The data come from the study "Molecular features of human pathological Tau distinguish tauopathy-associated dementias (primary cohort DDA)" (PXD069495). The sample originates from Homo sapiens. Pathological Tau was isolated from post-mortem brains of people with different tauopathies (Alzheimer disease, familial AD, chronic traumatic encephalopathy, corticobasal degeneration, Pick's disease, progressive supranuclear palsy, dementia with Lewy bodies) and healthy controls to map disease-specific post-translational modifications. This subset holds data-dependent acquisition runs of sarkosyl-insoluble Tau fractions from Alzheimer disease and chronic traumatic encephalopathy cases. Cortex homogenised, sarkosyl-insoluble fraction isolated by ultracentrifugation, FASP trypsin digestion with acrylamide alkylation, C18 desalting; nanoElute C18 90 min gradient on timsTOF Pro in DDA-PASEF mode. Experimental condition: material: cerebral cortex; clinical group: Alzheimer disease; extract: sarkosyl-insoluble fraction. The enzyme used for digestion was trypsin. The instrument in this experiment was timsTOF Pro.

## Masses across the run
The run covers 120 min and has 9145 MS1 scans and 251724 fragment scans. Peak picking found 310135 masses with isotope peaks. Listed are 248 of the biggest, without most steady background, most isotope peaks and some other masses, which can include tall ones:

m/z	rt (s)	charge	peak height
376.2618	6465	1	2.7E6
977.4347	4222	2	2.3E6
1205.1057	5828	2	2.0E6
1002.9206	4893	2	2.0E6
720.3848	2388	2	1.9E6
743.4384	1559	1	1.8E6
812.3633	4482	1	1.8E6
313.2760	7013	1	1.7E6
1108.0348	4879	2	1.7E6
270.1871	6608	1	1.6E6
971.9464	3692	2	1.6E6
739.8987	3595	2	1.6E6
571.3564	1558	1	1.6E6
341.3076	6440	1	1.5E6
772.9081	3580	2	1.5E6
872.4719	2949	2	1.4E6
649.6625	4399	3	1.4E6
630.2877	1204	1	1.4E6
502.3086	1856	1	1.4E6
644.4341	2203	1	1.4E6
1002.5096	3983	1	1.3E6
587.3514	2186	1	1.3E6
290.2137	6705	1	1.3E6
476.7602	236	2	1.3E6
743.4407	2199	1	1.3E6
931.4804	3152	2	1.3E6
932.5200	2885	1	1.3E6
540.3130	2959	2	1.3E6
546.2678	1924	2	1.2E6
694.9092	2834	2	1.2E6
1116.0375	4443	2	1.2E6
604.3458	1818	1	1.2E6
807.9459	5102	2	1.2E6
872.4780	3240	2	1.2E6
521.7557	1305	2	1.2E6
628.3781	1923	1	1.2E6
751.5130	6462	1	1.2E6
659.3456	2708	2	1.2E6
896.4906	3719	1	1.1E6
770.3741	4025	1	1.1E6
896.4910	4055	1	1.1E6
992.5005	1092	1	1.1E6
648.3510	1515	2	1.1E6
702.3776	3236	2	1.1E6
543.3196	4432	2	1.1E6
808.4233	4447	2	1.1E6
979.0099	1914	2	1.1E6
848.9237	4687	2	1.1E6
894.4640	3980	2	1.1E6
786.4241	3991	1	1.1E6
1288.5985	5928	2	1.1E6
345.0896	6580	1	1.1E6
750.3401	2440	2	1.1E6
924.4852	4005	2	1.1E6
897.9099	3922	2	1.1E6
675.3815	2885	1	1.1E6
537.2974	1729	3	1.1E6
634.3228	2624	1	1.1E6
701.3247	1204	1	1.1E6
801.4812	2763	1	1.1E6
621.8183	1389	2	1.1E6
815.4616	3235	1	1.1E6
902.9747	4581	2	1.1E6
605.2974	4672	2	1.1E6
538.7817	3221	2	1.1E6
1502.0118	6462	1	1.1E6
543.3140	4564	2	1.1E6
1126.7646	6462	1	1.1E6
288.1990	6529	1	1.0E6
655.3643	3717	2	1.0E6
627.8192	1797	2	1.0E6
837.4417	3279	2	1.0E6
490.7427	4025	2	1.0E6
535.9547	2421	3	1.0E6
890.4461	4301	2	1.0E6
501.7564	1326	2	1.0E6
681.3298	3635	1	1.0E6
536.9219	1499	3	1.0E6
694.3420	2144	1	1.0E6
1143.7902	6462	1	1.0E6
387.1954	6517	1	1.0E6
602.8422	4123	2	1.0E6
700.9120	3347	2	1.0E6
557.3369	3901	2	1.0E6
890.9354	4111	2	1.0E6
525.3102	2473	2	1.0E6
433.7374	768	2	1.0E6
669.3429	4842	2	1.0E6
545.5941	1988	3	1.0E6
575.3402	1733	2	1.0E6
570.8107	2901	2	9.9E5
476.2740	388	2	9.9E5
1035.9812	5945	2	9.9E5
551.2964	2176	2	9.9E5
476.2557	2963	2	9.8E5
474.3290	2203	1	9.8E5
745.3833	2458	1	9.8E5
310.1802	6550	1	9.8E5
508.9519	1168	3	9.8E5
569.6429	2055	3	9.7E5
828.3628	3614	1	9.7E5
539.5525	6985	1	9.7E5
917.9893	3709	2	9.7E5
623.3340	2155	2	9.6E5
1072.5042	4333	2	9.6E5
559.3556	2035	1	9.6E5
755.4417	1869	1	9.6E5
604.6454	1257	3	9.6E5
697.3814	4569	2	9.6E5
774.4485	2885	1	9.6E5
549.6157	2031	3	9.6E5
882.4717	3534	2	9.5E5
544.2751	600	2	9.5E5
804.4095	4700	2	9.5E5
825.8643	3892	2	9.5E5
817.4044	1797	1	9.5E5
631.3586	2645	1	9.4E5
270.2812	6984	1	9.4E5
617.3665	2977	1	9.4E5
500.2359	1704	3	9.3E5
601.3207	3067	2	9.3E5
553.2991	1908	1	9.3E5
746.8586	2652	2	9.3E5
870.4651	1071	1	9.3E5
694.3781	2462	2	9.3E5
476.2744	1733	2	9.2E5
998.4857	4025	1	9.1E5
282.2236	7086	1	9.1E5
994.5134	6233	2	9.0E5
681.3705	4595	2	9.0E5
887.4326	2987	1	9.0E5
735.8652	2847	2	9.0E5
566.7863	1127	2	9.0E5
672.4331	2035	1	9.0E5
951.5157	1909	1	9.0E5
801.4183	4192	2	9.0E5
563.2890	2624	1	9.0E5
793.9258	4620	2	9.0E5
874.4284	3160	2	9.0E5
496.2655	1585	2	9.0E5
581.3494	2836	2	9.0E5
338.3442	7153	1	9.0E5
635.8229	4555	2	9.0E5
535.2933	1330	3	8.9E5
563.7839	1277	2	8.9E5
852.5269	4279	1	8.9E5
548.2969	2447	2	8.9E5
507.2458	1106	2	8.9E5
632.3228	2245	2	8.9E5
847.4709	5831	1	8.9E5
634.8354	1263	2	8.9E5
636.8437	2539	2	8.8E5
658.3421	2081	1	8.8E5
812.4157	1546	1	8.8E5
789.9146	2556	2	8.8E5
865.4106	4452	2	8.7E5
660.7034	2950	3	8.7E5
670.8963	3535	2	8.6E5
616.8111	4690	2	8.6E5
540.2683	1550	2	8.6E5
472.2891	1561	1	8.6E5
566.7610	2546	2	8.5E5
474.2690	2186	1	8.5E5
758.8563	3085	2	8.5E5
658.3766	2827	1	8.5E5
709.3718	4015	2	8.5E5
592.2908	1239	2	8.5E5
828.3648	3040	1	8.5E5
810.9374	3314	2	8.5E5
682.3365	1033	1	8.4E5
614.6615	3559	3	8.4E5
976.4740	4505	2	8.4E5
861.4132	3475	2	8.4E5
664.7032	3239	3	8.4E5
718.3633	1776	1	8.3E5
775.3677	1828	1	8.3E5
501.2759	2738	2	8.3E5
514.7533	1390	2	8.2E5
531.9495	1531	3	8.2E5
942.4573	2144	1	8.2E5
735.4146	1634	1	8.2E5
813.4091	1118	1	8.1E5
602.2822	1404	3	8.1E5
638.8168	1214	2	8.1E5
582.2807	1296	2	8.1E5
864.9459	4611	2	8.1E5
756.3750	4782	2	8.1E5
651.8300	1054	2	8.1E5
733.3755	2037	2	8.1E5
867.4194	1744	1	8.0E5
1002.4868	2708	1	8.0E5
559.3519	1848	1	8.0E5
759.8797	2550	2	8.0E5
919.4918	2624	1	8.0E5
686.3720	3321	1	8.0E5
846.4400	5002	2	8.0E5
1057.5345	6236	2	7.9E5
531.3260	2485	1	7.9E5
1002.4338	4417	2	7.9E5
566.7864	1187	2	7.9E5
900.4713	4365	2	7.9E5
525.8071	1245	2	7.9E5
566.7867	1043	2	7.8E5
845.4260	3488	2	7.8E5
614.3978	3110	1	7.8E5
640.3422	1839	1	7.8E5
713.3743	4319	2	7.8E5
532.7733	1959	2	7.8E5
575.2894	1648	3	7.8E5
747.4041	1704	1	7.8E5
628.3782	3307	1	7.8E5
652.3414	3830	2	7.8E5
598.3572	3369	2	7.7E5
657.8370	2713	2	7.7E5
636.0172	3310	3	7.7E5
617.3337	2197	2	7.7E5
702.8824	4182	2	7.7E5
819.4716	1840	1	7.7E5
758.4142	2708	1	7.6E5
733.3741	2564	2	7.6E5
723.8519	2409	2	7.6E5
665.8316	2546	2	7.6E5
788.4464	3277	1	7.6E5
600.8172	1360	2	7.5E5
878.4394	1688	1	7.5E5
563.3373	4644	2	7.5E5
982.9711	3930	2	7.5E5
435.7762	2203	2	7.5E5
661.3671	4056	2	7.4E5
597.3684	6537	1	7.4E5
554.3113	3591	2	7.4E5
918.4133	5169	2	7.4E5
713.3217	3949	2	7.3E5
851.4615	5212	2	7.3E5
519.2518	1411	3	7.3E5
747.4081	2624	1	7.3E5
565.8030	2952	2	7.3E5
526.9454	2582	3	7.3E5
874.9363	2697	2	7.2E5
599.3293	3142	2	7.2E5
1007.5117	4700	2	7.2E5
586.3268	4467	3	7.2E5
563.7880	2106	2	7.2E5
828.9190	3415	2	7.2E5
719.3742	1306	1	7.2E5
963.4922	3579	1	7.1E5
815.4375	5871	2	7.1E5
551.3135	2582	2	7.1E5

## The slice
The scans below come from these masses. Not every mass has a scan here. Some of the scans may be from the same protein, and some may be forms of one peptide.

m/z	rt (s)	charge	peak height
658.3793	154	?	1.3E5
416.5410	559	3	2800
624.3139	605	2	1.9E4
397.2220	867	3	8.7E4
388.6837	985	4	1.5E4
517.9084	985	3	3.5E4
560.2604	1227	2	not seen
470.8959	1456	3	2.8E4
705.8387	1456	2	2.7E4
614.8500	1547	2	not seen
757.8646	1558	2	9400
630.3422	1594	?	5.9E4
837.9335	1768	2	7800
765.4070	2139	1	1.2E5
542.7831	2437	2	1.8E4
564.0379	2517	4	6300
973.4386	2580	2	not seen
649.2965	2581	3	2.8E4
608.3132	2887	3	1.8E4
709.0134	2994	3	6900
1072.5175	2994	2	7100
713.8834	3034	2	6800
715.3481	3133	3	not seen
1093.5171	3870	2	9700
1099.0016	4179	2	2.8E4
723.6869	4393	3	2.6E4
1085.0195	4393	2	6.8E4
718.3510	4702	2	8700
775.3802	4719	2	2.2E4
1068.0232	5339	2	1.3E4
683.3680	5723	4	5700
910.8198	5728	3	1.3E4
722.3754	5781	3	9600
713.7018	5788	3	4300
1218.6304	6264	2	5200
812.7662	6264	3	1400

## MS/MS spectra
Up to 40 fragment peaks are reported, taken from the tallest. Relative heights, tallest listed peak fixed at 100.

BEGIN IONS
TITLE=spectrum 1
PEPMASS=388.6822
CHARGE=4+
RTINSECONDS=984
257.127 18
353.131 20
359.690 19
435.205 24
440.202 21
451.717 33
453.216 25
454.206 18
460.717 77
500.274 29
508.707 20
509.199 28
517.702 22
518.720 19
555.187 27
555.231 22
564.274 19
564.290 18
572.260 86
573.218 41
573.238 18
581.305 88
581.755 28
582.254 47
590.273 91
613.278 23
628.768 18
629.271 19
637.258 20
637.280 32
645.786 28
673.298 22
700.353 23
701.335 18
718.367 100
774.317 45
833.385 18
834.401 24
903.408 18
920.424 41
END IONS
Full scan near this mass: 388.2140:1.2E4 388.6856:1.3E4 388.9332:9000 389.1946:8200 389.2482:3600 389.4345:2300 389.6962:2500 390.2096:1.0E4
Ion assignments:
- 581.305: y4
- 718.367: y5 +H
- 359.690: y5^2
- 833.385: y6 +D
- 920.424: y7 +S
- 460.717: y7^2
- 590.273: y9^2 +QM
- 645.786: b10^2
- 564.274: y4-NH3
- 700.353: y5-H2O
- 701.335: y5-NH3
- 903.408: y7-NH3
- 451.717: y7-H2O^2
- 581.755: y9-NH3^2
- 637.280: b10-NH3^2
- 257.127: internal QQ
- 572.260: internal DHRY
Interpretation: IMQQMSDHRYDK
ID confidence: 99%
Lower-ranked matches: none

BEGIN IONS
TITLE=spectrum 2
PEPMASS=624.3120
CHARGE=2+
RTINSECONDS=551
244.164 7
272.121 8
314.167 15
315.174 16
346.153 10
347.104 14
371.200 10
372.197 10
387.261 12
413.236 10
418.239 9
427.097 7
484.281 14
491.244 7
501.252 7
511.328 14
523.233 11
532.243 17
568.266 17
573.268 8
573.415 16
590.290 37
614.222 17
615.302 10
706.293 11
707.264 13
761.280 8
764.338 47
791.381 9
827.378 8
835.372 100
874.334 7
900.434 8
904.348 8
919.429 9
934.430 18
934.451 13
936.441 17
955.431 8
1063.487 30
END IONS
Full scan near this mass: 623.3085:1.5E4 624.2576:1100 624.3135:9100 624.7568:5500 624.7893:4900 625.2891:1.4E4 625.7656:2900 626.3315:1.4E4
Ion assignments:
- 418.239: y3 +DRK
- 590.290: y5 +GD
- 764.338: y6 +C(pam)
- 835.372: y7 +A
- 934.451: y8 +V
- 1063.487: y9 +E
- 532.243: y9^2
- 314.167: b3 +LAE
- 413.236: b4 +V
- 484.281: b5 +A
- 573.268: y5-NH3
- 523.233: y9-H2O^2
- 615.302: parent-H2O^2
- 347.104: internal C(pam)GD
Interpretation: LAEVAC(pam)GDDRK
ID confidence: 99%
Lower-ranked matches: none

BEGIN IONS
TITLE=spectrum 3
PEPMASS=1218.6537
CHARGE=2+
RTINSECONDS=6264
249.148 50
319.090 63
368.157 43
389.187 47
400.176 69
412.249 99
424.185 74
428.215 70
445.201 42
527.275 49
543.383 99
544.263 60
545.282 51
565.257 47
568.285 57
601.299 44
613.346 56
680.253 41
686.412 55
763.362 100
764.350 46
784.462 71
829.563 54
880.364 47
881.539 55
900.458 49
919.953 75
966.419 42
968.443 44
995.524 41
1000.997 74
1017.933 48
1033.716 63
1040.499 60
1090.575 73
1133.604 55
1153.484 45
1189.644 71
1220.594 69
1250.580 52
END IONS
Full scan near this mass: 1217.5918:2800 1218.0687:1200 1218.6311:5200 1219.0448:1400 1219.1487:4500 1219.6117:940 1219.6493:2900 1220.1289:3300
Ion assignments:
- 543.383: y5
- 1133.604: y23^2
- 544.263: b7
- 601.299: b8 +G
- 966.419: b11 +DYS
Interpretation: AVSGASAGDYSDAIETLLTAIAVIK
ID confidence: 60%
Lower-ranked matches: LMRDHVPPVHPEM(ox)PPGVRLSR (15%)
More than one peptide fits the precursor and some of the fragments.

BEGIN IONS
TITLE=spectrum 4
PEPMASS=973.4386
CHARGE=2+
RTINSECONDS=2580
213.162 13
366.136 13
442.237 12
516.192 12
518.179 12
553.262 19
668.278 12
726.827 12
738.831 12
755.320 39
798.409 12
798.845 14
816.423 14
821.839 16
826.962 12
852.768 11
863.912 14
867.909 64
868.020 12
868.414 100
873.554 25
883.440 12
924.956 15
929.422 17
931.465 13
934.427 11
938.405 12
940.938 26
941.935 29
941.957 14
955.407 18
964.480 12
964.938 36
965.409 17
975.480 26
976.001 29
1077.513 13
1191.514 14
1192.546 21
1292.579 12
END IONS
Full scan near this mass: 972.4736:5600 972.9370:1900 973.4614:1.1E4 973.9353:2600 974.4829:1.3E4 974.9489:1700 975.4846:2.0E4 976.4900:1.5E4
Ion assignments:
- 755.320: y6
- 442.237: b4
- 798.409: b7 +AER
- 1191.514: b10 +YDD
- 738.831: b13-H2O^2
Interpretation: LAEQAERYDDMATC(pam)MK
ID confidence: 60%
Lower-ranked matches: none

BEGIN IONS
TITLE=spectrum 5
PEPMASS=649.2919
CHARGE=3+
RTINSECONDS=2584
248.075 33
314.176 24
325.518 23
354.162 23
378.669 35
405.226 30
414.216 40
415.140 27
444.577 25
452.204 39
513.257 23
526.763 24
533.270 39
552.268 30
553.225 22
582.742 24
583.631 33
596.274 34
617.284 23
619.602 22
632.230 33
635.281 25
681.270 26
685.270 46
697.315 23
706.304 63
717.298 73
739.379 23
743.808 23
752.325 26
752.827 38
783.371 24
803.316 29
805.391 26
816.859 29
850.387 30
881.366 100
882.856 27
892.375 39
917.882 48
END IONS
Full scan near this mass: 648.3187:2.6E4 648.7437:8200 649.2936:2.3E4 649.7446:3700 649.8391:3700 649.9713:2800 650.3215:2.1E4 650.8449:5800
Ion assignments:
- 452.204: y3 +C(pam)MK
- 717.298: y11^2
- 752.827: y12^2 +A
- 816.859: y13^2 +Q
- 881.366: y14^2 +E
- 314.176: b3 +LAE
- 513.257: b5 +QA
- 596.274: b10^2
- 697.315: b12^2 +MA
- 743.808: y12-H2O^2
Interpretation: LAEQAERYDDMATC(pam)MK
ID confidence: 90%
Lower-ranked matches: none

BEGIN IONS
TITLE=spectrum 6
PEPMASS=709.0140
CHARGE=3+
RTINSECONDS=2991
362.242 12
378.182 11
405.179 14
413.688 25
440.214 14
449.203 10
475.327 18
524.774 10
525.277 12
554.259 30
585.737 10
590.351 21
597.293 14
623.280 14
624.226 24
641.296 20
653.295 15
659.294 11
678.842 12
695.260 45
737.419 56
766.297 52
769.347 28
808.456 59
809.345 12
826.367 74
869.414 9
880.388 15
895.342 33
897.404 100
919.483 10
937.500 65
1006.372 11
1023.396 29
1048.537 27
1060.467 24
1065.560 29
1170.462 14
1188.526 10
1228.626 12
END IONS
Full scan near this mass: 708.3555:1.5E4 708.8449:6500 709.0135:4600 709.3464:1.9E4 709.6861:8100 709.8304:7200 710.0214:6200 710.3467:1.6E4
Ion assignments:
- 362.242: y3 +SKK
- 475.327: y4 +I
- 590.351: y5 +D
- 737.419: y6 +F
- 808.456: y7 +A
- 937.500: y8 +E
- 1065.560: y9 +Q
- 1228.626: y10 +Y
- 678.842: y12^2 +GA
- 641.296: b6
- 769.347: b7 +Q
- 826.367: b8 +G
- 897.404: b9 +A
- 1060.467: b10 +Y
- 1188.526: b11 +Q
- 919.483: y8-H2O
- 1048.537: y9-NH3
- 524.774: y9-NH3^2
- 440.214: b4-H2O
- 554.259: b5-H2O
- 623.280: b6-H2O
- 809.345: b8-NH3
- 880.388: b9-NH3
- 869.414: a9
- 525.277: y9-NH3^2+i
Interpretation: QTIDNS(-h2o)QGAYQEAFDISKK
ID confidence: 40%
Lower-ranked matches: QT(-h2o)IDNSQGAYQEAFDISKK (30%); QTID(-h2o)NSQGAYQEAFDISKK (20%)
Same sequence; the site is what is uncertain.

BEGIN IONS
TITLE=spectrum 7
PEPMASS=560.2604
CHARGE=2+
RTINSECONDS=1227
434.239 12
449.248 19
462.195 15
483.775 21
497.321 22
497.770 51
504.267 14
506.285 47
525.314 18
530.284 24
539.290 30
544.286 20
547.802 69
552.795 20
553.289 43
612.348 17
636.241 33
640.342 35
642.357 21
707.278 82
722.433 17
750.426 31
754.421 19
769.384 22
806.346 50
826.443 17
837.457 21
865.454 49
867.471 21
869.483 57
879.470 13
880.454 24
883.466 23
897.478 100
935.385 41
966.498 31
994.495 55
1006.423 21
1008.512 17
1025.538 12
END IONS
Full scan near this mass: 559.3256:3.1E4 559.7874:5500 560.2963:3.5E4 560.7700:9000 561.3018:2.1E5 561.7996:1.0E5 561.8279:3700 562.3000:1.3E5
Relative to scan 2, the neutral mass is about 128.10 Da lighter. Moved by the same mass: scan 2's y5 to 462.195 (y4 here), y6 to 636.241 (y5 here), y7 to 707.278 (y6 here), y8 to 806.346 (y7 here), y9 to 935.385 (y8 here).
Ion assignments:
- 462.195: y4
- 636.241: y5 +C(pam)
- 707.278: y6 +A
- 806.346: y7 +V
- 935.385: y8 +E
- 1006.423: y9 +A
Interpretation: LAEVAC(pam)GDDR
ID confidence: 99%
Lower-ranked matches: none

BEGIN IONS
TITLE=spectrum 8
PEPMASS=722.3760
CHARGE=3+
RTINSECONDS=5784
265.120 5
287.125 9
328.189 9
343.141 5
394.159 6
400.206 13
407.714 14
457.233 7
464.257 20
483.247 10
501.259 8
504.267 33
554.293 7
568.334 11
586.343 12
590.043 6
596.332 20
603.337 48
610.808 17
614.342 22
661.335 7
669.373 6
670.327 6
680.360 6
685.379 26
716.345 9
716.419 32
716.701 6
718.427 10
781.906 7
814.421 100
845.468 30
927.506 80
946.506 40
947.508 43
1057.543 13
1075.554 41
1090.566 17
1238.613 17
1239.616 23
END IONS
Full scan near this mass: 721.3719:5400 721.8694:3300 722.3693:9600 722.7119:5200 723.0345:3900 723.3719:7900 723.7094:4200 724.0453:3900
Ion assignments:
- 504.267: y4
- 603.337: y5 +V
- 716.419: y6 +L
- 845.468: y7 +E
- 946.506: y8 +T
- 1075.554: y9 +E
- 1238.613: y10 +Y
- 501.259: b4
- 614.342: b5 +I
- 685.379: b6 +A
- 814.421: b7 +E
- 407.714: b7^2
- 927.506: b8 +I
- 464.257: b8^2
- 1090.566: b9 +Y
- 1057.543: y9-H2O
- 610.808: y10-H2O^2
- 483.247: b4-H2O
- 596.332: b5-H2O
- 716.345: b12-H2O^2
- 586.343: a5
- 716.701: parent-NH3^3
- 328.189: internal LVD
- 394.159: internal YET
- 457.233: internal ELVD
- 947.508: y8+i
- 1239.616: y10+i
Interpretation: (+26)-HHISIAEIYETELVDIEK
ID confidence: 80%
Lower-ranked matches: none

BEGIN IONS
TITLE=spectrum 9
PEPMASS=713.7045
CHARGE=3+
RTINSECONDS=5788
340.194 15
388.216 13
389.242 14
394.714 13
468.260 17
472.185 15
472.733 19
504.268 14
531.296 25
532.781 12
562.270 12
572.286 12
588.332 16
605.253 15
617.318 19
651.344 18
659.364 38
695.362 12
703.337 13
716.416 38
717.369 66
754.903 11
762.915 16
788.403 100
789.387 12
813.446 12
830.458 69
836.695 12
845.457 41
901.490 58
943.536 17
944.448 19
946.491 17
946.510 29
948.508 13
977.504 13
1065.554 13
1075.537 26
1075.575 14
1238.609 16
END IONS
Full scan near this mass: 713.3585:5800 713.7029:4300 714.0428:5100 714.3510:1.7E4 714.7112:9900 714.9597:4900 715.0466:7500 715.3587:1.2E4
Ion assignments:
- 389.242: y3 +IEK
- 504.268: y4 +D
- 716.416: y6 +LV
- 845.457: y7 +E
- 946.510: y8 +T
- 1075.537: y9 +E
- 1238.609: y10 +Y
- 388.216: b3 +HHI
- 588.332: b5 +SI
- 659.364: b6 +A
- 788.403: b7 +E
- 901.490: b8 +I
- 532.781: b9^2 +Y
- 703.337: b12-H2O^2
Interpretation: HHISIAEIYETELVDIEK
ID confidence: 99%
Lower-ranked matches: none

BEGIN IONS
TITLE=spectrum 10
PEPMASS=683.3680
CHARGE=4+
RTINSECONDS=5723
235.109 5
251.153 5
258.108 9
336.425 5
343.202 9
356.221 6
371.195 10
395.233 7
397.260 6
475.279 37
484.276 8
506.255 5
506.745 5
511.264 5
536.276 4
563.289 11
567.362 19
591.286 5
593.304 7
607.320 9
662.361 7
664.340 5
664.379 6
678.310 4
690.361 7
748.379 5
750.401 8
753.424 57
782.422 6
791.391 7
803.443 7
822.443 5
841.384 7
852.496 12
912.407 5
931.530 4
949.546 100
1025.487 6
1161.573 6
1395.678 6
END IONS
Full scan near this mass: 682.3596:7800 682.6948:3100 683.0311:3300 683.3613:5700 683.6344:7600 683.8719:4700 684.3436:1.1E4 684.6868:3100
Ion assignments:
- 397.260: y3 +HLK
- 567.362: y5 +GL
- 753.424: y7 +AD
- 852.496: y8 +V
- 949.546: y9 +P
- 475.279: y9^2
- 258.108: b3 +GAE
- 371.195: b4 +I
- 484.276: b5 +L
- 1161.573: b11
- 1395.678: b13 +YA
- 791.391: b15^2 +VS
- 664.379: y6-H2O
- 931.530: y9-H2O
- 235.109: internal YA
- 251.153: internal LH
Interpretation: GAEILADTFKDYAVSTVPVADGLHLK
ID confidence: 90%
Lower-ranked matches: none

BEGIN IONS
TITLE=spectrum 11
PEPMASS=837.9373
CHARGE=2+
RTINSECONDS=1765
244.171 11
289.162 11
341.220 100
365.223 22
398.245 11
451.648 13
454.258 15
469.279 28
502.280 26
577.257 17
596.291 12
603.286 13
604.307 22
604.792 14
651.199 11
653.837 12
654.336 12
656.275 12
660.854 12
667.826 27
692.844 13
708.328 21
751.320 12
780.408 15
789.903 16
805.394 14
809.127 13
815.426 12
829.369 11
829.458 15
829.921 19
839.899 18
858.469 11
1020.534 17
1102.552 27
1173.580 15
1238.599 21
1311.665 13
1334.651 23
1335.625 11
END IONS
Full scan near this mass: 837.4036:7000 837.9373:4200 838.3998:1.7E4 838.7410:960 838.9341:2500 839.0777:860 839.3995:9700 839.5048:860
Ion assignments:
- 341.220: y3 +PPK
- 469.279: y4 +Q
- 1102.552: y10
- 1173.580: y11 +A
- 365.223: b4
- 502.280: b5 +H
- 1020.534: b10
- 1334.651: b13 +GEQ
- 667.826: b13^2
- 780.408: y15-H2O^2
Interpretation: PPVAHAGQVYGEQPPK
ID confidence: 85%
Lower-ranked matches: none

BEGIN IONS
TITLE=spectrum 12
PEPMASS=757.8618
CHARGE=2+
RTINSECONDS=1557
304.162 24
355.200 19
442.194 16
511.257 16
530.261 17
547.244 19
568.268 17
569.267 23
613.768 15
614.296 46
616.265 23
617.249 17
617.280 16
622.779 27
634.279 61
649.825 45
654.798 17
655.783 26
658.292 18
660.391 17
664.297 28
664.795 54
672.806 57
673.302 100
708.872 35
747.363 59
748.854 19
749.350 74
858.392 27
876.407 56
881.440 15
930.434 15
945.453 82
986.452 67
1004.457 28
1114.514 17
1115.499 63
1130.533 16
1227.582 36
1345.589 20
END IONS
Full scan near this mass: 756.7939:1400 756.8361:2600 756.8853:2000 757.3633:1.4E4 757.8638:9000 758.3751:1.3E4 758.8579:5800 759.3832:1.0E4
Ion assignments:
- 304.162: y2 +ER
- 547.244: y4 +NE
- 634.279: y5 +S
- 747.363: y6 +L
- 876.407: y7 +E
- 1004.457: y9 +GA
- 672.806: y12^2 +T(-h2o)EQ
- 511.257: b5
- 568.268: b6 +G
- 881.440: b9 +AEL
- 616.265: y5-H2O
- 617.249: y5-NH3
- 858.392: y7-H2O
- 986.452: y9-H2O
- 1114.514: y10-H2O
- 1115.499: y10-NH3
- 622.779: y11-NH3^2
- 664.297: y12-NH3^2
- 748.854: parent-H2O^2
- 749.350: parent-NH3^2
Interpretation: AVT(-h2o)EQGAELSNEER
ID confidence: 55%
Lower-ranked matches: AVTE(-h2o)QGAELSNEER (30%)
Same sequence; the site is what is uncertain.

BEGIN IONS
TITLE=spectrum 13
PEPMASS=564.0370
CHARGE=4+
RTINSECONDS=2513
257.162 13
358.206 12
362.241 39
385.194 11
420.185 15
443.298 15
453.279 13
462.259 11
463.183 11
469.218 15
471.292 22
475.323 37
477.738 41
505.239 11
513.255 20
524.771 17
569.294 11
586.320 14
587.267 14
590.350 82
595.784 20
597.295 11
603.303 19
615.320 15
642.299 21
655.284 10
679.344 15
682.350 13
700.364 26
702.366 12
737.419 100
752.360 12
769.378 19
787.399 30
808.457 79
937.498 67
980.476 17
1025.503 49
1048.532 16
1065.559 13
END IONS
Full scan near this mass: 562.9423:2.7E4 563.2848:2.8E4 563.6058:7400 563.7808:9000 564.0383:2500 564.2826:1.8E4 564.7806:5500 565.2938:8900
Ion assignments:
- 362.241: y3 +SKK
- 475.323: y4 +I
- 590.350: y5 +D
- 737.419: y6 +F
- 808.457: y7 +A
- 937.498: y8 +E
- 1065.559: y9 +Q
- 257.162: b2 +KQ
- 358.206: b3 +T
- 471.292: b4 +I
- 586.320: b5 +D
- 700.364: b6 +N
- 769.378: b7 +S(-h2o)
- 385.194: b7^2
- 477.738: b9^2 +QG
- 1025.503: b10 +A
- 513.255: b10^2
- 1048.532: y9-NH3
- 524.771: y9-NH3^2
- 453.279: b4-H2O
- 569.294: b5-NH3
- 682.350: b6-H2O
- 752.360: b7-NH3
- 469.218: b9-NH3^2
- 443.298: a4
- 420.185: internal QGAY
- 463.183: internal EAFD
Interpretation: KQTIDNS(-h2o)QGAYQEAFDISKK
ID confidence: 85%
Lower-ranked matches: none

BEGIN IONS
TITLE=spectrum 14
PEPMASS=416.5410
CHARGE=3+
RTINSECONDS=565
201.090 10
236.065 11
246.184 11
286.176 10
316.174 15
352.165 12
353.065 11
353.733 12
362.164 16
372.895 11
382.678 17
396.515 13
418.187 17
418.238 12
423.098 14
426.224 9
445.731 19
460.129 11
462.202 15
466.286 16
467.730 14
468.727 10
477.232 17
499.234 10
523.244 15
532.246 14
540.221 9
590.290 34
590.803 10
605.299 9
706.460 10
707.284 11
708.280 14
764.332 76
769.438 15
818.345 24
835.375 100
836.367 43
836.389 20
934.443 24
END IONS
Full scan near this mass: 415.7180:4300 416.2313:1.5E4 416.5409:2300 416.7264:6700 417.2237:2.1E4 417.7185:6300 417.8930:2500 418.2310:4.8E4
The same neutral mass as scan 2, in a different charge state and at about the same time. The peaks in common include that scan's y3, y5, y6, y7, y8 and y9^2.
Ion assignments:
- 418.238: y3 +DRK
- 590.290: y5 +GD
- 764.332: y6 +C(pam)
- 382.678: y6^2
- 835.375: y7 +A
- 418.187: y7^2
- 934.443: y8 +V
- 467.730: y8^2
- 532.246: y9^2 +E
- 818.345: y7-NH3
- 523.244: y9-H2O^2
- 286.176: a3
Interpretation: LAEVAC(pam)GDDRK
ID confidence: 99%
Lower-ranked matches: none

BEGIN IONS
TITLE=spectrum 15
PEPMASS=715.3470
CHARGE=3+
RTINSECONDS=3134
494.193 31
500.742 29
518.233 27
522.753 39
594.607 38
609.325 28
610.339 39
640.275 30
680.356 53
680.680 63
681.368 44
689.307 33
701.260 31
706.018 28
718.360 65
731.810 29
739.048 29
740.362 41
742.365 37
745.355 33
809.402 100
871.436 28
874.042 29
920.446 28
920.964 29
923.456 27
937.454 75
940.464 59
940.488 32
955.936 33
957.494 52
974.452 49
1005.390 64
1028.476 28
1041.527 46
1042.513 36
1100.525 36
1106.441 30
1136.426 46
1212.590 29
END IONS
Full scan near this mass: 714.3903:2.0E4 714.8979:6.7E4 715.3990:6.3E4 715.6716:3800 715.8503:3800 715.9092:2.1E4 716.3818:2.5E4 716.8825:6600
Ion assignments:
- 609.325: y5
- 680.356: y6 +A
- 809.402: y7 +E
- 937.454: y8 +Q
- 1100.525: y9 +Y
- 522.753: b10^2
- 955.936: b17^2
- 920.446: y8-NH3
Interpretation: KQTIDN(deam)SQGAYQEAFDISK
ID confidence: 45%
Lower-ranked matches: KQ(deam)TIDNSQGAYQEAFDISK (20%); KQTIDNSQ(deam)GAYQEAFDISK (15%); KQTIDNSQGAYQEAFDISK isolated at M+1 (5%)

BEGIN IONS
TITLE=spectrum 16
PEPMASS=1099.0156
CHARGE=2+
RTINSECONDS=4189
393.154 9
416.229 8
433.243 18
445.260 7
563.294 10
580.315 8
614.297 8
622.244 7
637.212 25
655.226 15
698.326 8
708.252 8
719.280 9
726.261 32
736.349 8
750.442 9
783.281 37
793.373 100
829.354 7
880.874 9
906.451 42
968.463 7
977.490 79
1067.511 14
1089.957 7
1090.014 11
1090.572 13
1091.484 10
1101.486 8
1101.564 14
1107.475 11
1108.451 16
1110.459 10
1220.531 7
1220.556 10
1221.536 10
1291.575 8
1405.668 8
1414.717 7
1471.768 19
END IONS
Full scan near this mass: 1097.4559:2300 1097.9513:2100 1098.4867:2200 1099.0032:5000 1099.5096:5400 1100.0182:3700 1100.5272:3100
Ion assignments:
- 433.243: y4
- 736.349: y7 +SSE
- 793.373: y8 +G
- 906.451: y9 +I
- 977.490: y10 +A
- 1090.572: y11 +I
- 1471.768: y15
- 655.226: b5
- 726.261: b6 +A
- 783.281: b7 +G
- 1107.475: b10 +PNL
- 1220.556: b11 +I
- 1291.575: b12 +A
- 637.212: b5-H2O
- 708.252: b6-H2O
- 1090.014: parent-H2O^2
Interpretation: (fo)-SFC(pam)SMAGPNLIAIGSSESAQK
ID confidence: 30%
Lower-ranked matches: none

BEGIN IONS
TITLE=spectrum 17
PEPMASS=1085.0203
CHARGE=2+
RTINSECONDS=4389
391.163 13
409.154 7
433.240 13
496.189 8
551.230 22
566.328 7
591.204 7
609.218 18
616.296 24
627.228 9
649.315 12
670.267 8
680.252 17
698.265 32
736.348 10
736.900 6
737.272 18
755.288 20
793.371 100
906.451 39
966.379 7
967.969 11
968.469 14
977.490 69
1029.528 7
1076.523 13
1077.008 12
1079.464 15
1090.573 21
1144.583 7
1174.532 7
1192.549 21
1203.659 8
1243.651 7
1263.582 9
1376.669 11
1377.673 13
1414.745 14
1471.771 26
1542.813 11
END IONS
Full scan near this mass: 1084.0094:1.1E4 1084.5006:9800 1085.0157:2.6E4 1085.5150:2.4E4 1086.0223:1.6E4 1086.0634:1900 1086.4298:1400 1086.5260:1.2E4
Ion assignments:
- 433.240: y4
- 649.315: y6 +SE
- 736.348: y7 +S
- 793.371: y8 +G
- 906.451: y9 +I
- 977.490: y10 +A
- 1090.573: y11 +I
- 1203.659: y12 +L
- 1414.745: y14 +PN
- 1471.771: y15 +G
- 1542.813: y16 +A
- 967.969: y19^2 +C(pam)SM
- 409.154: b3 +SFC(pam)
- 496.189: b4 +S
- 627.228: b5 +M
- 698.265: b6 +A
- 755.288: b7 +G
- 966.379: b9 +PN
- 1079.464: b10 +L
- 1192.549: b11 +I
- 1263.582: b12 +A
- 1376.669: b13 +I
- 609.218: b5-H2O
- 680.252: b6-H2O
- 737.272: b7-H2O
- 1174.532: b11-H2O
- 670.267: a6
- 968.469: y19^2+i
- 1377.673: b13+i
Interpretation: SFC(pam)SMAGPNLIAIGSSESAQK
ID confidence: 99%
Lower-ranked matches: none

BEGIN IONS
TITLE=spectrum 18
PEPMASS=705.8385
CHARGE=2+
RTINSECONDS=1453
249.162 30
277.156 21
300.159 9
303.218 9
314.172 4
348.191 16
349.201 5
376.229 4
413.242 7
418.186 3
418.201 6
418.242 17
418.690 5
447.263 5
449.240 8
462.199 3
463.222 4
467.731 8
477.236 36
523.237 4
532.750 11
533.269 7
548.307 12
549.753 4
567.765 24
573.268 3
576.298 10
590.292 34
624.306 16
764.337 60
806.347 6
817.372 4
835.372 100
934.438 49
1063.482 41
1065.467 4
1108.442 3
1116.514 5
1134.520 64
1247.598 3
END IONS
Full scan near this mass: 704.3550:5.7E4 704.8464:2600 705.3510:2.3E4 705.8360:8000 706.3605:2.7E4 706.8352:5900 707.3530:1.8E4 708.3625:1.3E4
Relative to scan 2, this peptide measures about 163.05 Da heavier. Shared peaks include scan 2's y3, y5, y6, y7, y8 and y9. Moved by the same mass: that scan's b4 to 576.298 (b5 here).
Ion assignments:
- 303.218: y2 +RK
- 418.242: y3 +D
- 533.269: y4 +D
- 590.292: y5 +G
- 764.337: y6 +C(pam)
- 835.372: y7 +A
- 418.186: y7^2
- 934.438: y8 +V
- 467.731: y8^2
- 1063.482: y9 +E
- 1134.520: y10 +A
- 567.765: y10^2
- 1247.598: y11 +L
- 624.306: y11^2
- 277.156: b2 +YL
- 348.191: b3 +A
- 477.236: b4 +E
- 576.298: b5 +V
- 1108.442: b10
- 573.268: y5-NH3
- 817.372: y7-H2O
- 523.237: y9-H2O^2
- 1116.514: y10-H2O
- 249.162: a2
- 449.240: a4
- 548.307: a5
- 314.172: internal LAE
- 413.242: internal LAEV
Interpretation: YLAEVAC(pam)GDDRK
ID confidence: 99%
Lower-ranked matches: none

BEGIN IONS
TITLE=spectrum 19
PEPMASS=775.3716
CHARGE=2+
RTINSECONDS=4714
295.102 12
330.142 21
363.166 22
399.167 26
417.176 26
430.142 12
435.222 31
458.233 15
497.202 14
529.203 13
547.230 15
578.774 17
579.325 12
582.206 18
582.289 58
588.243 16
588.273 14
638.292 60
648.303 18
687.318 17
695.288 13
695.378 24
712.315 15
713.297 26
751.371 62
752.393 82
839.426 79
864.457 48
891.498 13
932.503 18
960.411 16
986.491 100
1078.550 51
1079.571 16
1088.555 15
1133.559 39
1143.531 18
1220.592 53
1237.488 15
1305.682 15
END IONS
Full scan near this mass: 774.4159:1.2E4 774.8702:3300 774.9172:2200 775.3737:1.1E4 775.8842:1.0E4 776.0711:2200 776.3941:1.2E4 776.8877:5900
Ion assignments:
- 435.222: y5
- 582.289: y6 +F
- 695.378: y7 +L
- 752.393: y8 +G
- 839.426: y9 +S
- 986.491: y10 +F
- 1133.559: y11 +F
- 1220.592: y12 +S
- 330.142: b3 +NSQ
- 417.176: b4 +S
- 399.167: b4-H2O
- 363.166: internal QSF
Interpretation: NSQSFFSGLFGGSSK
ID confidence: 99%
Lower-ranked matches: none
Likely also present: AC(pam)NLDVILGFDGSR, 2+, precursor 775.89. Ions: b5 588.243, y6 638.292, b6 687.318, y7 751.371, y8 864.457, y10 1078.550, y12 1305.682

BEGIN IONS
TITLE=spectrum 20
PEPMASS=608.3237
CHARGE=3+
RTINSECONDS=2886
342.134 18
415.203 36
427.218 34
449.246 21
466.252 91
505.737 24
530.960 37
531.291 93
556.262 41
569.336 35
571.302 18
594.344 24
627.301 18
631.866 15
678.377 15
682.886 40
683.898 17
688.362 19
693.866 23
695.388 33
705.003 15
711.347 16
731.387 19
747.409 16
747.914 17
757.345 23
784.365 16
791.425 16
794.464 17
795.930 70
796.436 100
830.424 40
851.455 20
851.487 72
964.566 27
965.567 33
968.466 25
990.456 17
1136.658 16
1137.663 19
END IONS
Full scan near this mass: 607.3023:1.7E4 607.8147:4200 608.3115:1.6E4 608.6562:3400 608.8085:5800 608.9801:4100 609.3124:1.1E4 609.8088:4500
Ion assignments:
- 466.252: y4
- 594.344: y5 +K
- 695.388: y6 +T
- 794.464: y7 +V
- 851.487: y8 +G
- 964.566: y9 +I
- 1136.658: y11 +TA
- 682.886: y13^2 +DL
- 747.409: y14^2 +E
- 795.930: y15^2 +P
- 530.960: y15^3
- 678.377: y6-NH3
- 556.262: internal PEDLT
- 627.301: internal PEDLTA
- 747.914: y14^2+i
- 796.436: y15^2+i
- 965.567: y9+i
- 1137.663: y11+i
Interpretation: MTPEDLTAIGVTKPGHR
ID confidence: 99%
Lower-ranked matches: none

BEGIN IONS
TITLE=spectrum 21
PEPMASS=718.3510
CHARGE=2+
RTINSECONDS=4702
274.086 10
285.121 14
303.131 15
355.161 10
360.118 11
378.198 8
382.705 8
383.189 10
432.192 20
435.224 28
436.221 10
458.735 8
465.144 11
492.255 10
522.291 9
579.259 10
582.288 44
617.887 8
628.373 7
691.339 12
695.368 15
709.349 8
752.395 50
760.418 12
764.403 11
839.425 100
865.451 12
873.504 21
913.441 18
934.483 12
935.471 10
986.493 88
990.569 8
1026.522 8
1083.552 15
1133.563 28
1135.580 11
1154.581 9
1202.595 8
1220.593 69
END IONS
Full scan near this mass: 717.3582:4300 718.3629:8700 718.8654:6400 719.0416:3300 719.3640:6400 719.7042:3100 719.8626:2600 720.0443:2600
Against scan 19, this peptide measures about 114.04 Da lighter. Shared peaks include that scan's y5, y6, y7, y8, y9, y10, y11 and y12. Shifted by that mass: scan 19's b4 to 303.131 (b3 here).
Ion assignments:
- 378.198: y4
- 435.224: y5 +G
- 582.288: y6 +F
- 695.368: y7 +L
- 752.395: y8 +G
- 839.425: y9 +S
- 986.493: y10 +F
- 1133.563: y11 +F
- 1220.593: y12 +S
- 303.131: b3 +SQS
- 1202.595: y12-H2O
- 285.121: b3-H2O
- 432.192: b4-H2O
- 579.259: b5-H2O
Interpretation: SQSFFSGLFGGSSK
ID confidence: 99%
Lower-ranked matches: none

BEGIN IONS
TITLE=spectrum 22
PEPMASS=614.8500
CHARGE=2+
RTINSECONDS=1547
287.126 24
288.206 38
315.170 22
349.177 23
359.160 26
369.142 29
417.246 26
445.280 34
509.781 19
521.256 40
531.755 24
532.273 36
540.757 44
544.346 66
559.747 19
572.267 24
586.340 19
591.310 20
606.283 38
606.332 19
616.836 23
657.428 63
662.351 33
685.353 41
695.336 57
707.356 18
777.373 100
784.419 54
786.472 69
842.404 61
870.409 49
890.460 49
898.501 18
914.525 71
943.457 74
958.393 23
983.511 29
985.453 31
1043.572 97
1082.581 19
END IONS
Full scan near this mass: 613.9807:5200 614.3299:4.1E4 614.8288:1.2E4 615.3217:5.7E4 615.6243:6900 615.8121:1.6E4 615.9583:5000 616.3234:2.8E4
Ion assignments:
- 445.280: y4
- 544.346: y5 +V
- 657.428: y6 +L
- 786.472: y7 +E
- 914.525: y8 +Q
- 1043.572: y9 +E
- 586.340: y10^2 +K
- 315.170: b3 +GKE
- 572.267: b5 +QE
- 685.353: b6 +L
- 784.419: b7 +V
- 983.511: b9 +QA
- 1082.581: b10 +V
- 606.332: parent-NH3^2
Interpretation: GKEQELVQAVK
ID confidence: 99%
Lower-ranked matches: none

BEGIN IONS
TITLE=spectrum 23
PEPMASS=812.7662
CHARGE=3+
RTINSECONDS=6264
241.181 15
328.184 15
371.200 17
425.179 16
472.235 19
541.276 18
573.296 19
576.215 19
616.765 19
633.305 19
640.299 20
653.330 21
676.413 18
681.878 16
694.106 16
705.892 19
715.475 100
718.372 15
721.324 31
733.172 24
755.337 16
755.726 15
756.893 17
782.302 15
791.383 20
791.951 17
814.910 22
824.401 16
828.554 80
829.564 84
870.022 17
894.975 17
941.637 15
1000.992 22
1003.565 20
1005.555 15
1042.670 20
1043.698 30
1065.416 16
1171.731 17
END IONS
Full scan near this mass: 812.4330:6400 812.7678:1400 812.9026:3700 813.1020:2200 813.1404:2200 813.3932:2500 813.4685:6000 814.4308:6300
Ion assignments:
- 715.475: y7
- 828.554: y8 +L
- 941.637: y9 +L
- 1042.670: y10 +T
- 1171.731: y11 +E
- 829.564: y8+i
Interpretation: AVSGASAGDYSDAIETLLTAIAVIK
ID confidence: 60%
Lower-ranked matches: none

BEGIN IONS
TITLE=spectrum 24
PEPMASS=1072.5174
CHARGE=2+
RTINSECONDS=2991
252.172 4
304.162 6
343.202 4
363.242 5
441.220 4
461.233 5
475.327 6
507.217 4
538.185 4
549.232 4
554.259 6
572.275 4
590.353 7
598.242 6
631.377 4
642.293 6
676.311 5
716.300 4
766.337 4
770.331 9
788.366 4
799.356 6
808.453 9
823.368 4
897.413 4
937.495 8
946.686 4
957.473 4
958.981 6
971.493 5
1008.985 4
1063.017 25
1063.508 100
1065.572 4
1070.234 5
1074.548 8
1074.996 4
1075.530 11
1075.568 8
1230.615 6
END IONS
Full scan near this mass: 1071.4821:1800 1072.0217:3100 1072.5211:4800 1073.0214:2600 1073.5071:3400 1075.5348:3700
Ion assignments:
- 475.327: y4
- 590.353: y5 +D
- 808.453: y7 +AF
- 937.495: y8 +E
- 1065.572: y9 +Q
- 957.473: y17^2
- 343.202: b3 +QTI
- 572.275: b5 +DN
- 554.259: b5-H2O
- 770.331: b7-NH3
- 897.413: b9-H2O
- 1063.017: parent-H2O^2
- 1063.508: parent-NH3^2
Interpretation: QTIDNSQGAYQEAFDISKK isolated at M+1
ID confidence: 80%
Lower-ranked matches: none

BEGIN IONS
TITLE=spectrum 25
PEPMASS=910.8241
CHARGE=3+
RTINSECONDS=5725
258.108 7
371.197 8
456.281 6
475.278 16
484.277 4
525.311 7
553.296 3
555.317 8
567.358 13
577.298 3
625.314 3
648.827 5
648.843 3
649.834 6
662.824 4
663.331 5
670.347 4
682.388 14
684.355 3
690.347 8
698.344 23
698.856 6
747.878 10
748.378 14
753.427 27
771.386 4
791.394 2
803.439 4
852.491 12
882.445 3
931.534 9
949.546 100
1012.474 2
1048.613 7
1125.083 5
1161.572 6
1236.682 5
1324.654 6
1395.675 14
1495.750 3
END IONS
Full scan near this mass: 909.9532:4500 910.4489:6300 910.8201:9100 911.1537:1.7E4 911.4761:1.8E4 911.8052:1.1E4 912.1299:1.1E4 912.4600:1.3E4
Same neutral mass as scan 10, in a different charge state and at about the same time. Shared peaks include scan 10's b11, b13, b15^2, y5, y7, y8, y9 and y9^2.
Ion assignments:
- 567.358: y5
- 682.388: y6 +D
- 753.427: y7 +A
- 852.491: y8 +V
- 949.546: y9 +P
- 475.278: y9^2
- 1048.613: y10 +V
- 1236.682: y12 +ST
- 258.108: b3 +GAE
- 371.197: b4 +I
- 484.277: b5 +L
- 555.317: b6 +A
- 670.347: b7 +D
- 771.386: b8 +T
- 1161.572: b11 +FKD
- 1324.654: b12 +Y
- 662.824: b12^2
- 1395.675: b13 +A
- 698.344: b13^2
- 747.878: b14^2 +V
- 791.394: b15^2 +S
- 931.534: y9-H2O
- 882.445: b17-H2O^2
- 456.281: a5
- 553.296: internal PVADGL
- 663.331: b12^2+i
- 748.378: b14^2+i
Interpretation: GAEILADTFKDYAVSTVPVADGLHLK
ID confidence: 99%
Lower-ranked matches: none

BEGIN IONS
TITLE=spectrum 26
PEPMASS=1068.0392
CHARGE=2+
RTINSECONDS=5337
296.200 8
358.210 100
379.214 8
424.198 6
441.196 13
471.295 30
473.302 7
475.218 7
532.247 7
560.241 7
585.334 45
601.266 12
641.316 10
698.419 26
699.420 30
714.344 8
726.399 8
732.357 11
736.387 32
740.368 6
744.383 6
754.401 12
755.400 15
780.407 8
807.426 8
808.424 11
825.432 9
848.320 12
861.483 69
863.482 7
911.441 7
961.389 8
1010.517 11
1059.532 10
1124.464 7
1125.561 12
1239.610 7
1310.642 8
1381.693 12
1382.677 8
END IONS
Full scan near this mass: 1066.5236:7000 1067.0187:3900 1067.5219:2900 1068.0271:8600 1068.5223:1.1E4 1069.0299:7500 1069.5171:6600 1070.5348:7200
Ion assignments:
- 358.210: y3 +PNK
- 471.295: y4 +I
- 585.334: y5 +N
- 698.419: y6 +L
- 861.483: y7 +Y
- 1125.561: y9 +C(triox)I
- 1239.610: y10 +N
- 1310.642: y11 +A
- 1381.693: y12 +A
- 911.441: y16^2
- 641.316: b6
- 754.401: b7 +I
- 825.432: b8 +A
- 1010.517: b10 +AN
- 296.200: b3-H2O
- 736.387: b7-H2O
- 807.426: b8-H2O
- 1059.532: parent-NH3^2
- 441.196: internal PDDI
Interpretation: LTVPDDIAANC(triox)IYLNIPNK
ID confidence: 90%
Lower-ranked matches: none

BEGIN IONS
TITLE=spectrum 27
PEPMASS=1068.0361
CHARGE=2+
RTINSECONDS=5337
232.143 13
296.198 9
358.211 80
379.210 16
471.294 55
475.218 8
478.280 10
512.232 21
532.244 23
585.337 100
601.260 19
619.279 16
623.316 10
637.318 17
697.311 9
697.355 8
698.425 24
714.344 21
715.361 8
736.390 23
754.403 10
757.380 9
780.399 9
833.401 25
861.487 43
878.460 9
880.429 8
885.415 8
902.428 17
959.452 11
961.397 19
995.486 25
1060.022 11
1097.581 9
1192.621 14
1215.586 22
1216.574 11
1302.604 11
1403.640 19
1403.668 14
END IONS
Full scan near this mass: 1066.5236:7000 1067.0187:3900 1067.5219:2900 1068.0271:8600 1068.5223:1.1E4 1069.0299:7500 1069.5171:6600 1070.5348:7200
Ion assignments:
- 358.211: y3 +PNK
- 471.294: y4 +I
- 585.337: y5 +N
- 698.425: y6 +L
- 861.487: y7 +Y
- 754.403: b7
- 902.428: y16-H2O^2
- 296.198: b3-H2O
- 736.390: b7-H2O
- 878.460: b9-H2O
Interpretation: LTVPDDIAANC(triox)IYLNIPNK
ID confidence: 35%
Lower-ranked matches: none

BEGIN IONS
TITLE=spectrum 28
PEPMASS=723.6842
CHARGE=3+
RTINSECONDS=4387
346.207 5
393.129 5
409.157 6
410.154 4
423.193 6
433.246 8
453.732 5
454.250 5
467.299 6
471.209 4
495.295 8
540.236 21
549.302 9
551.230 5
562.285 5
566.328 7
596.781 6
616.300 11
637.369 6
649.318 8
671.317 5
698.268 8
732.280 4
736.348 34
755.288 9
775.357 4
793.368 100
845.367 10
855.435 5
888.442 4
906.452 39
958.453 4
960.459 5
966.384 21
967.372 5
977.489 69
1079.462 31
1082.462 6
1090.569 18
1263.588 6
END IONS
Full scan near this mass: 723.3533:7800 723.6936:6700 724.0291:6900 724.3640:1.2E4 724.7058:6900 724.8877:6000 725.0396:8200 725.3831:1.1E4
The same neutral mass as scan 17, at another charge and at about the same time. Recurring here: that scan's b12, y4, y6, y7, y8, y9, y10 and y11.
Ion assignments:
- 346.207: y3 +AQK
- 433.246: y4 +S
- 562.285: y5 +E
- 649.318: y6 +S
- 736.348: y7 +S
- 793.368: y8 +G
- 906.452: y9 +I
- 453.732: y9^2
- 977.489: y10 +A
- 1090.569: y11 +I
- 409.157: b3 +SFC(pam)
- 698.268: b6 +SMA
- 755.288: b7 +G
- 966.384: b9 +PN
- 1079.462: b10 +L
- 1263.588: b12 +IA
- 775.357: y8-H2O
- 888.442: y9-H2O
- 960.459: y10-NH3
- 393.129: internal C(pam)SM
Interpretation: SFC(pam)SMAGPNLIAIGSSESAQK
ID confidence: 99%
Lower-ranked matches: none

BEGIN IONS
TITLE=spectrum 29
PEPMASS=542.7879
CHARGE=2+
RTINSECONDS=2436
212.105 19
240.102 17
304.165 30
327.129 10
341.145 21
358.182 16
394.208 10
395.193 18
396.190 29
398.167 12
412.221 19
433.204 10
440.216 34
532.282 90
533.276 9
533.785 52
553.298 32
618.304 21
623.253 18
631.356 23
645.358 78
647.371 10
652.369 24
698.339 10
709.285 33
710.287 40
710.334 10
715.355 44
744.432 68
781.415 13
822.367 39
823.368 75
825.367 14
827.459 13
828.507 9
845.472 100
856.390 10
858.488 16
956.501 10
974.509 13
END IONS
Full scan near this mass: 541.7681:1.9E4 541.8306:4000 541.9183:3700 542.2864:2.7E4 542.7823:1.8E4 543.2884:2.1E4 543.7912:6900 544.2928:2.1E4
Ion assignments:
- 304.165: y2 +ER
- 532.282: y4 +LD
- 645.358: y5 +L
- 327.129: b3 +PDN
- 440.216: b4 +I
- 553.298: b5 +L
- 781.415: b7 +LD
- 412.221: a4
- 533.785: parent-H2O^2
Interpretation: PDNILLDER
ID confidence: 90%
Lower-ranked matches: none

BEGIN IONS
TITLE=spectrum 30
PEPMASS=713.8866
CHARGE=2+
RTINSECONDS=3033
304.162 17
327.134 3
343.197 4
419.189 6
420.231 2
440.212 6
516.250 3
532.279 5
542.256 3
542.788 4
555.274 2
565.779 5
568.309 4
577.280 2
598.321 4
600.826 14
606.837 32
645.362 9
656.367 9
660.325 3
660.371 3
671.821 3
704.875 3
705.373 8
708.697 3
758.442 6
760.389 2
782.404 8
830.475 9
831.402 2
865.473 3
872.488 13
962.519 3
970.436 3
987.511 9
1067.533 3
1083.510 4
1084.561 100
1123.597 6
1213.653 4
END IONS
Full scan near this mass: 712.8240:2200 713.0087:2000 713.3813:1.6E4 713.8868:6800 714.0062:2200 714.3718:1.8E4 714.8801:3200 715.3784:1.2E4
Against scan 29, this peptide measures about 342.20 Da heavier. The peaks in common include that scan's y2, y4 and y5. Moved by the same mass: scan 29's b4 to 782.404 (b7 here), b7 to 1123.597 (b10 here).
Ion assignments:
- 304.162: y2 +ER
- 419.189: y3 +D
- 532.279: y4 +L
- 645.362: y5 +L
- 758.442: y6 +I
- 872.488: y7 +N
- 987.511: y8 +D
- 1084.561: y9 +P
- 542.788: y9^2
- 606.837: y10^2 +K
- 656.367: y11^2 +V
- 343.197: b3 +DVK
- 555.274: b5 +PD
- 782.404: b7 +NI
- 1123.597: b10 +LLD
- 1067.533: y9-NH3
- 598.321: y10-NH3^2
- 704.875: parent-H2O^2
- 705.373: parent-NH3^2
- 440.212: internal PDNI
Interpretation: DVKPDNILLDER
ID confidence: 99%
Lower-ranked matches: none

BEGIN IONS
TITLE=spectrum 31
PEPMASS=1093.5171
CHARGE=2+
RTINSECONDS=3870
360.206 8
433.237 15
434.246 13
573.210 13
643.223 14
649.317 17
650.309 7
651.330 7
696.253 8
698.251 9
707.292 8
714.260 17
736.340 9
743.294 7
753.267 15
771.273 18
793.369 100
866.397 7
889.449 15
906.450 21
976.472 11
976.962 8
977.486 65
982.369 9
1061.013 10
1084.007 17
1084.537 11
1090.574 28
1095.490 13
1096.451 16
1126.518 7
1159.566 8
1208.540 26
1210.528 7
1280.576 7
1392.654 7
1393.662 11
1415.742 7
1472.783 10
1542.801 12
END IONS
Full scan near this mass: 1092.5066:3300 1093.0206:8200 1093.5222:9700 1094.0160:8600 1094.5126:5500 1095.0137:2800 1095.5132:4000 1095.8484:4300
Compared with scan 28, this peptide measures about 16.99 Da heavier. Shared peaks include that scan's y4, y6, y7, y8, y9, y10 and y11. Shifted by that mass: that scan's b10 to 1096.451, b12 to 1280.576.
Ion assignments:
- 433.237: y4
- 649.317: y6 +SE
- 736.340: y7 +S
- 793.369: y8 +G
- 906.450: y9 +I
- 977.486: y10 +A
- 1090.574: y11 +I
- 1415.742: y14 +PN(deam)L
- 1472.783: y15 +G
- 889.449: y18^2 +SM(ox)A
- 976.472: y19^2 +C(pam)
- 643.223: b5
- 714.260: b6 +A
- 771.273: b7 +G
- 1096.451: b10 +PN(deam)L
- 1280.576: b12 +IA
- 1393.662: b13 +I
- 651.330: y13-NH3^2
- 696.253: b6-H2O
- 753.267: b7-H2O
Interpretation: SFC(pam)SM(ox)AGPN(deam)LIAIGSSESAQK
ID confidence: 90%
Lower-ranked matches: none

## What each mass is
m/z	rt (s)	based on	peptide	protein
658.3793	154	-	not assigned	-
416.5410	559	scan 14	LAEVAC(pam)GDDRK	YWHAQ
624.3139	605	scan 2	LAEVAC(pam)GDDRK	YWHAQ
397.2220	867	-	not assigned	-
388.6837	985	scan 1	IMQQMSDHRYDK	DDAH1
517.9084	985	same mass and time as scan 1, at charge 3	IMQQMSDHRYDK	DDAH1
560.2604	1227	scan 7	LAEVAC(pam)GDDR	YWHAQ
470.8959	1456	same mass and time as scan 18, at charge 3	YLAEVAC(pam)GDDRK	YWHAQ
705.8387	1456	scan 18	YLAEVAC(pam)GDDRK	YWHAQ
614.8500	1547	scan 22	GKEQELVQAVK	CASKIN1
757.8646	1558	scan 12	AVT(-h2o)EQGAELSNEER (uncertain)	YWHAQ, if the peptide is right
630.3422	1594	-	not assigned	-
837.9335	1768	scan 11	PPVAHAGQVYGEQPPK	CASKIN1
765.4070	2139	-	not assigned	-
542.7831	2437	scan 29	PDNILLDER	STK32C
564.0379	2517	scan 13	KQTIDNS(-h2o)QGAYQEAFDISKK	YWHAQ
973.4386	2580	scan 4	LAEQAERYDDMATC(pam)MK (uncertain)	YWHAQ, if the peptide is right
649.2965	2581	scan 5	LAEQAERYDDMATC(pam)MK	YWHAQ
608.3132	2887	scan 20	MTPEDLTAIGVTKPGHR	CASKIN1 (or a close relative)
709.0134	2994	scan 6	QTIDNS(-h2o)QGAYQEAFDISKK (site uncertain)	YWHAQ
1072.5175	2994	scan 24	QTIDNSQGAYQEAFDISKK isolated at M+1 (uncertain)	YWHAQ, if the peptide is right
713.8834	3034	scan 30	DVKPDNILLDER	STK32C
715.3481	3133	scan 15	KQTIDN(deam)SQGAYQEAFDISK (modification uncertain)	YWHAQ
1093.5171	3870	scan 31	SFC(pam)SM(ox)AGPN(deam)LIAIGSSESAQK	DDAH1
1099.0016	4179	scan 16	(fo)-SFC(pam)SMAGPNLIAIGSSESAQK (only a guess)	DDAH1, if the peptide is right
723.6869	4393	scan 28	SFC(pam)SMAGPNLIAIGSSESAQK	DDAH1
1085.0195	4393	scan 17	SFC(pam)SMAGPNLIAIGSSESAQK	DDAH1
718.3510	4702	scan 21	SQSFFSGLFGGSSK	NAPA
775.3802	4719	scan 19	NSQSFFSGLFGGSSK	NAPA
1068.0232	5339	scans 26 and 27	LTVPDDIAANC(triox)IYLNIPNK	DDAH1
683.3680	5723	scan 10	GAEILADTFKDYAVSTVPVADGLHLK	DDAH1
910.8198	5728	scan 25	GAEILADTFKDYAVSTVPVADGLHLK	DDAH1
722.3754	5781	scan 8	(+26)-HHISIAEIYETELVDIEK (uncertain)	NAPA, if the peptide is right
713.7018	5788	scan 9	HHISIAEIYETELVDIEK	NAPA
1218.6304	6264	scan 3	AVSGASAGDYSDAIETLLTAIAVIK (uncertain)	CPSF7, if the peptide is right
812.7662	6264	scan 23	AVSGASAGDYSDAIETLLTAIAVIK (uncertain)	CPSF7, if the peptide is right

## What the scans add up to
- Scans 1, 10, 17, 25, 26, 28 and 31: 4 peptides of N(G),N(G)-dimethylarginine dimethylaminohydrolase 1 (DDAH1, O94760). These scans cover residues 150-196 and 200-230 of its 285 residues. Scans 16 and 27 may belong here too.
- Scans 2, 5, 6, 7, 13, 14, 15 and 18: 7 peptides of 14-3-3 protein theta (YWHAQ, P27348). These scans cover residues 12-27 and 128-158 of its 245 residues. Scans 4, 12 and 24 may belong here too.
- Scans 9, 19 and 21: 3 peptides of Alpha-soluble NSF attachment protein (NAPA, P54920). These scans cover residues 23-37 and 123-140 of its 295 residues. Scan 8 may belong here too.
- Scans 11, 20 and 22: 3 peptides of Caskin-1 (CASKIN1, Q8WXD9). These scans cover residues 2-12, 448-463 and 506-522 of its 1431 residues. 1 of the peptides could also come from a close relative.
- Scans 29 and 30: 2 peptides of Serine/threonine-protein kinase 32C (STK32C, Q86UX6). These scans cover residues 216-227 of its 486 residues.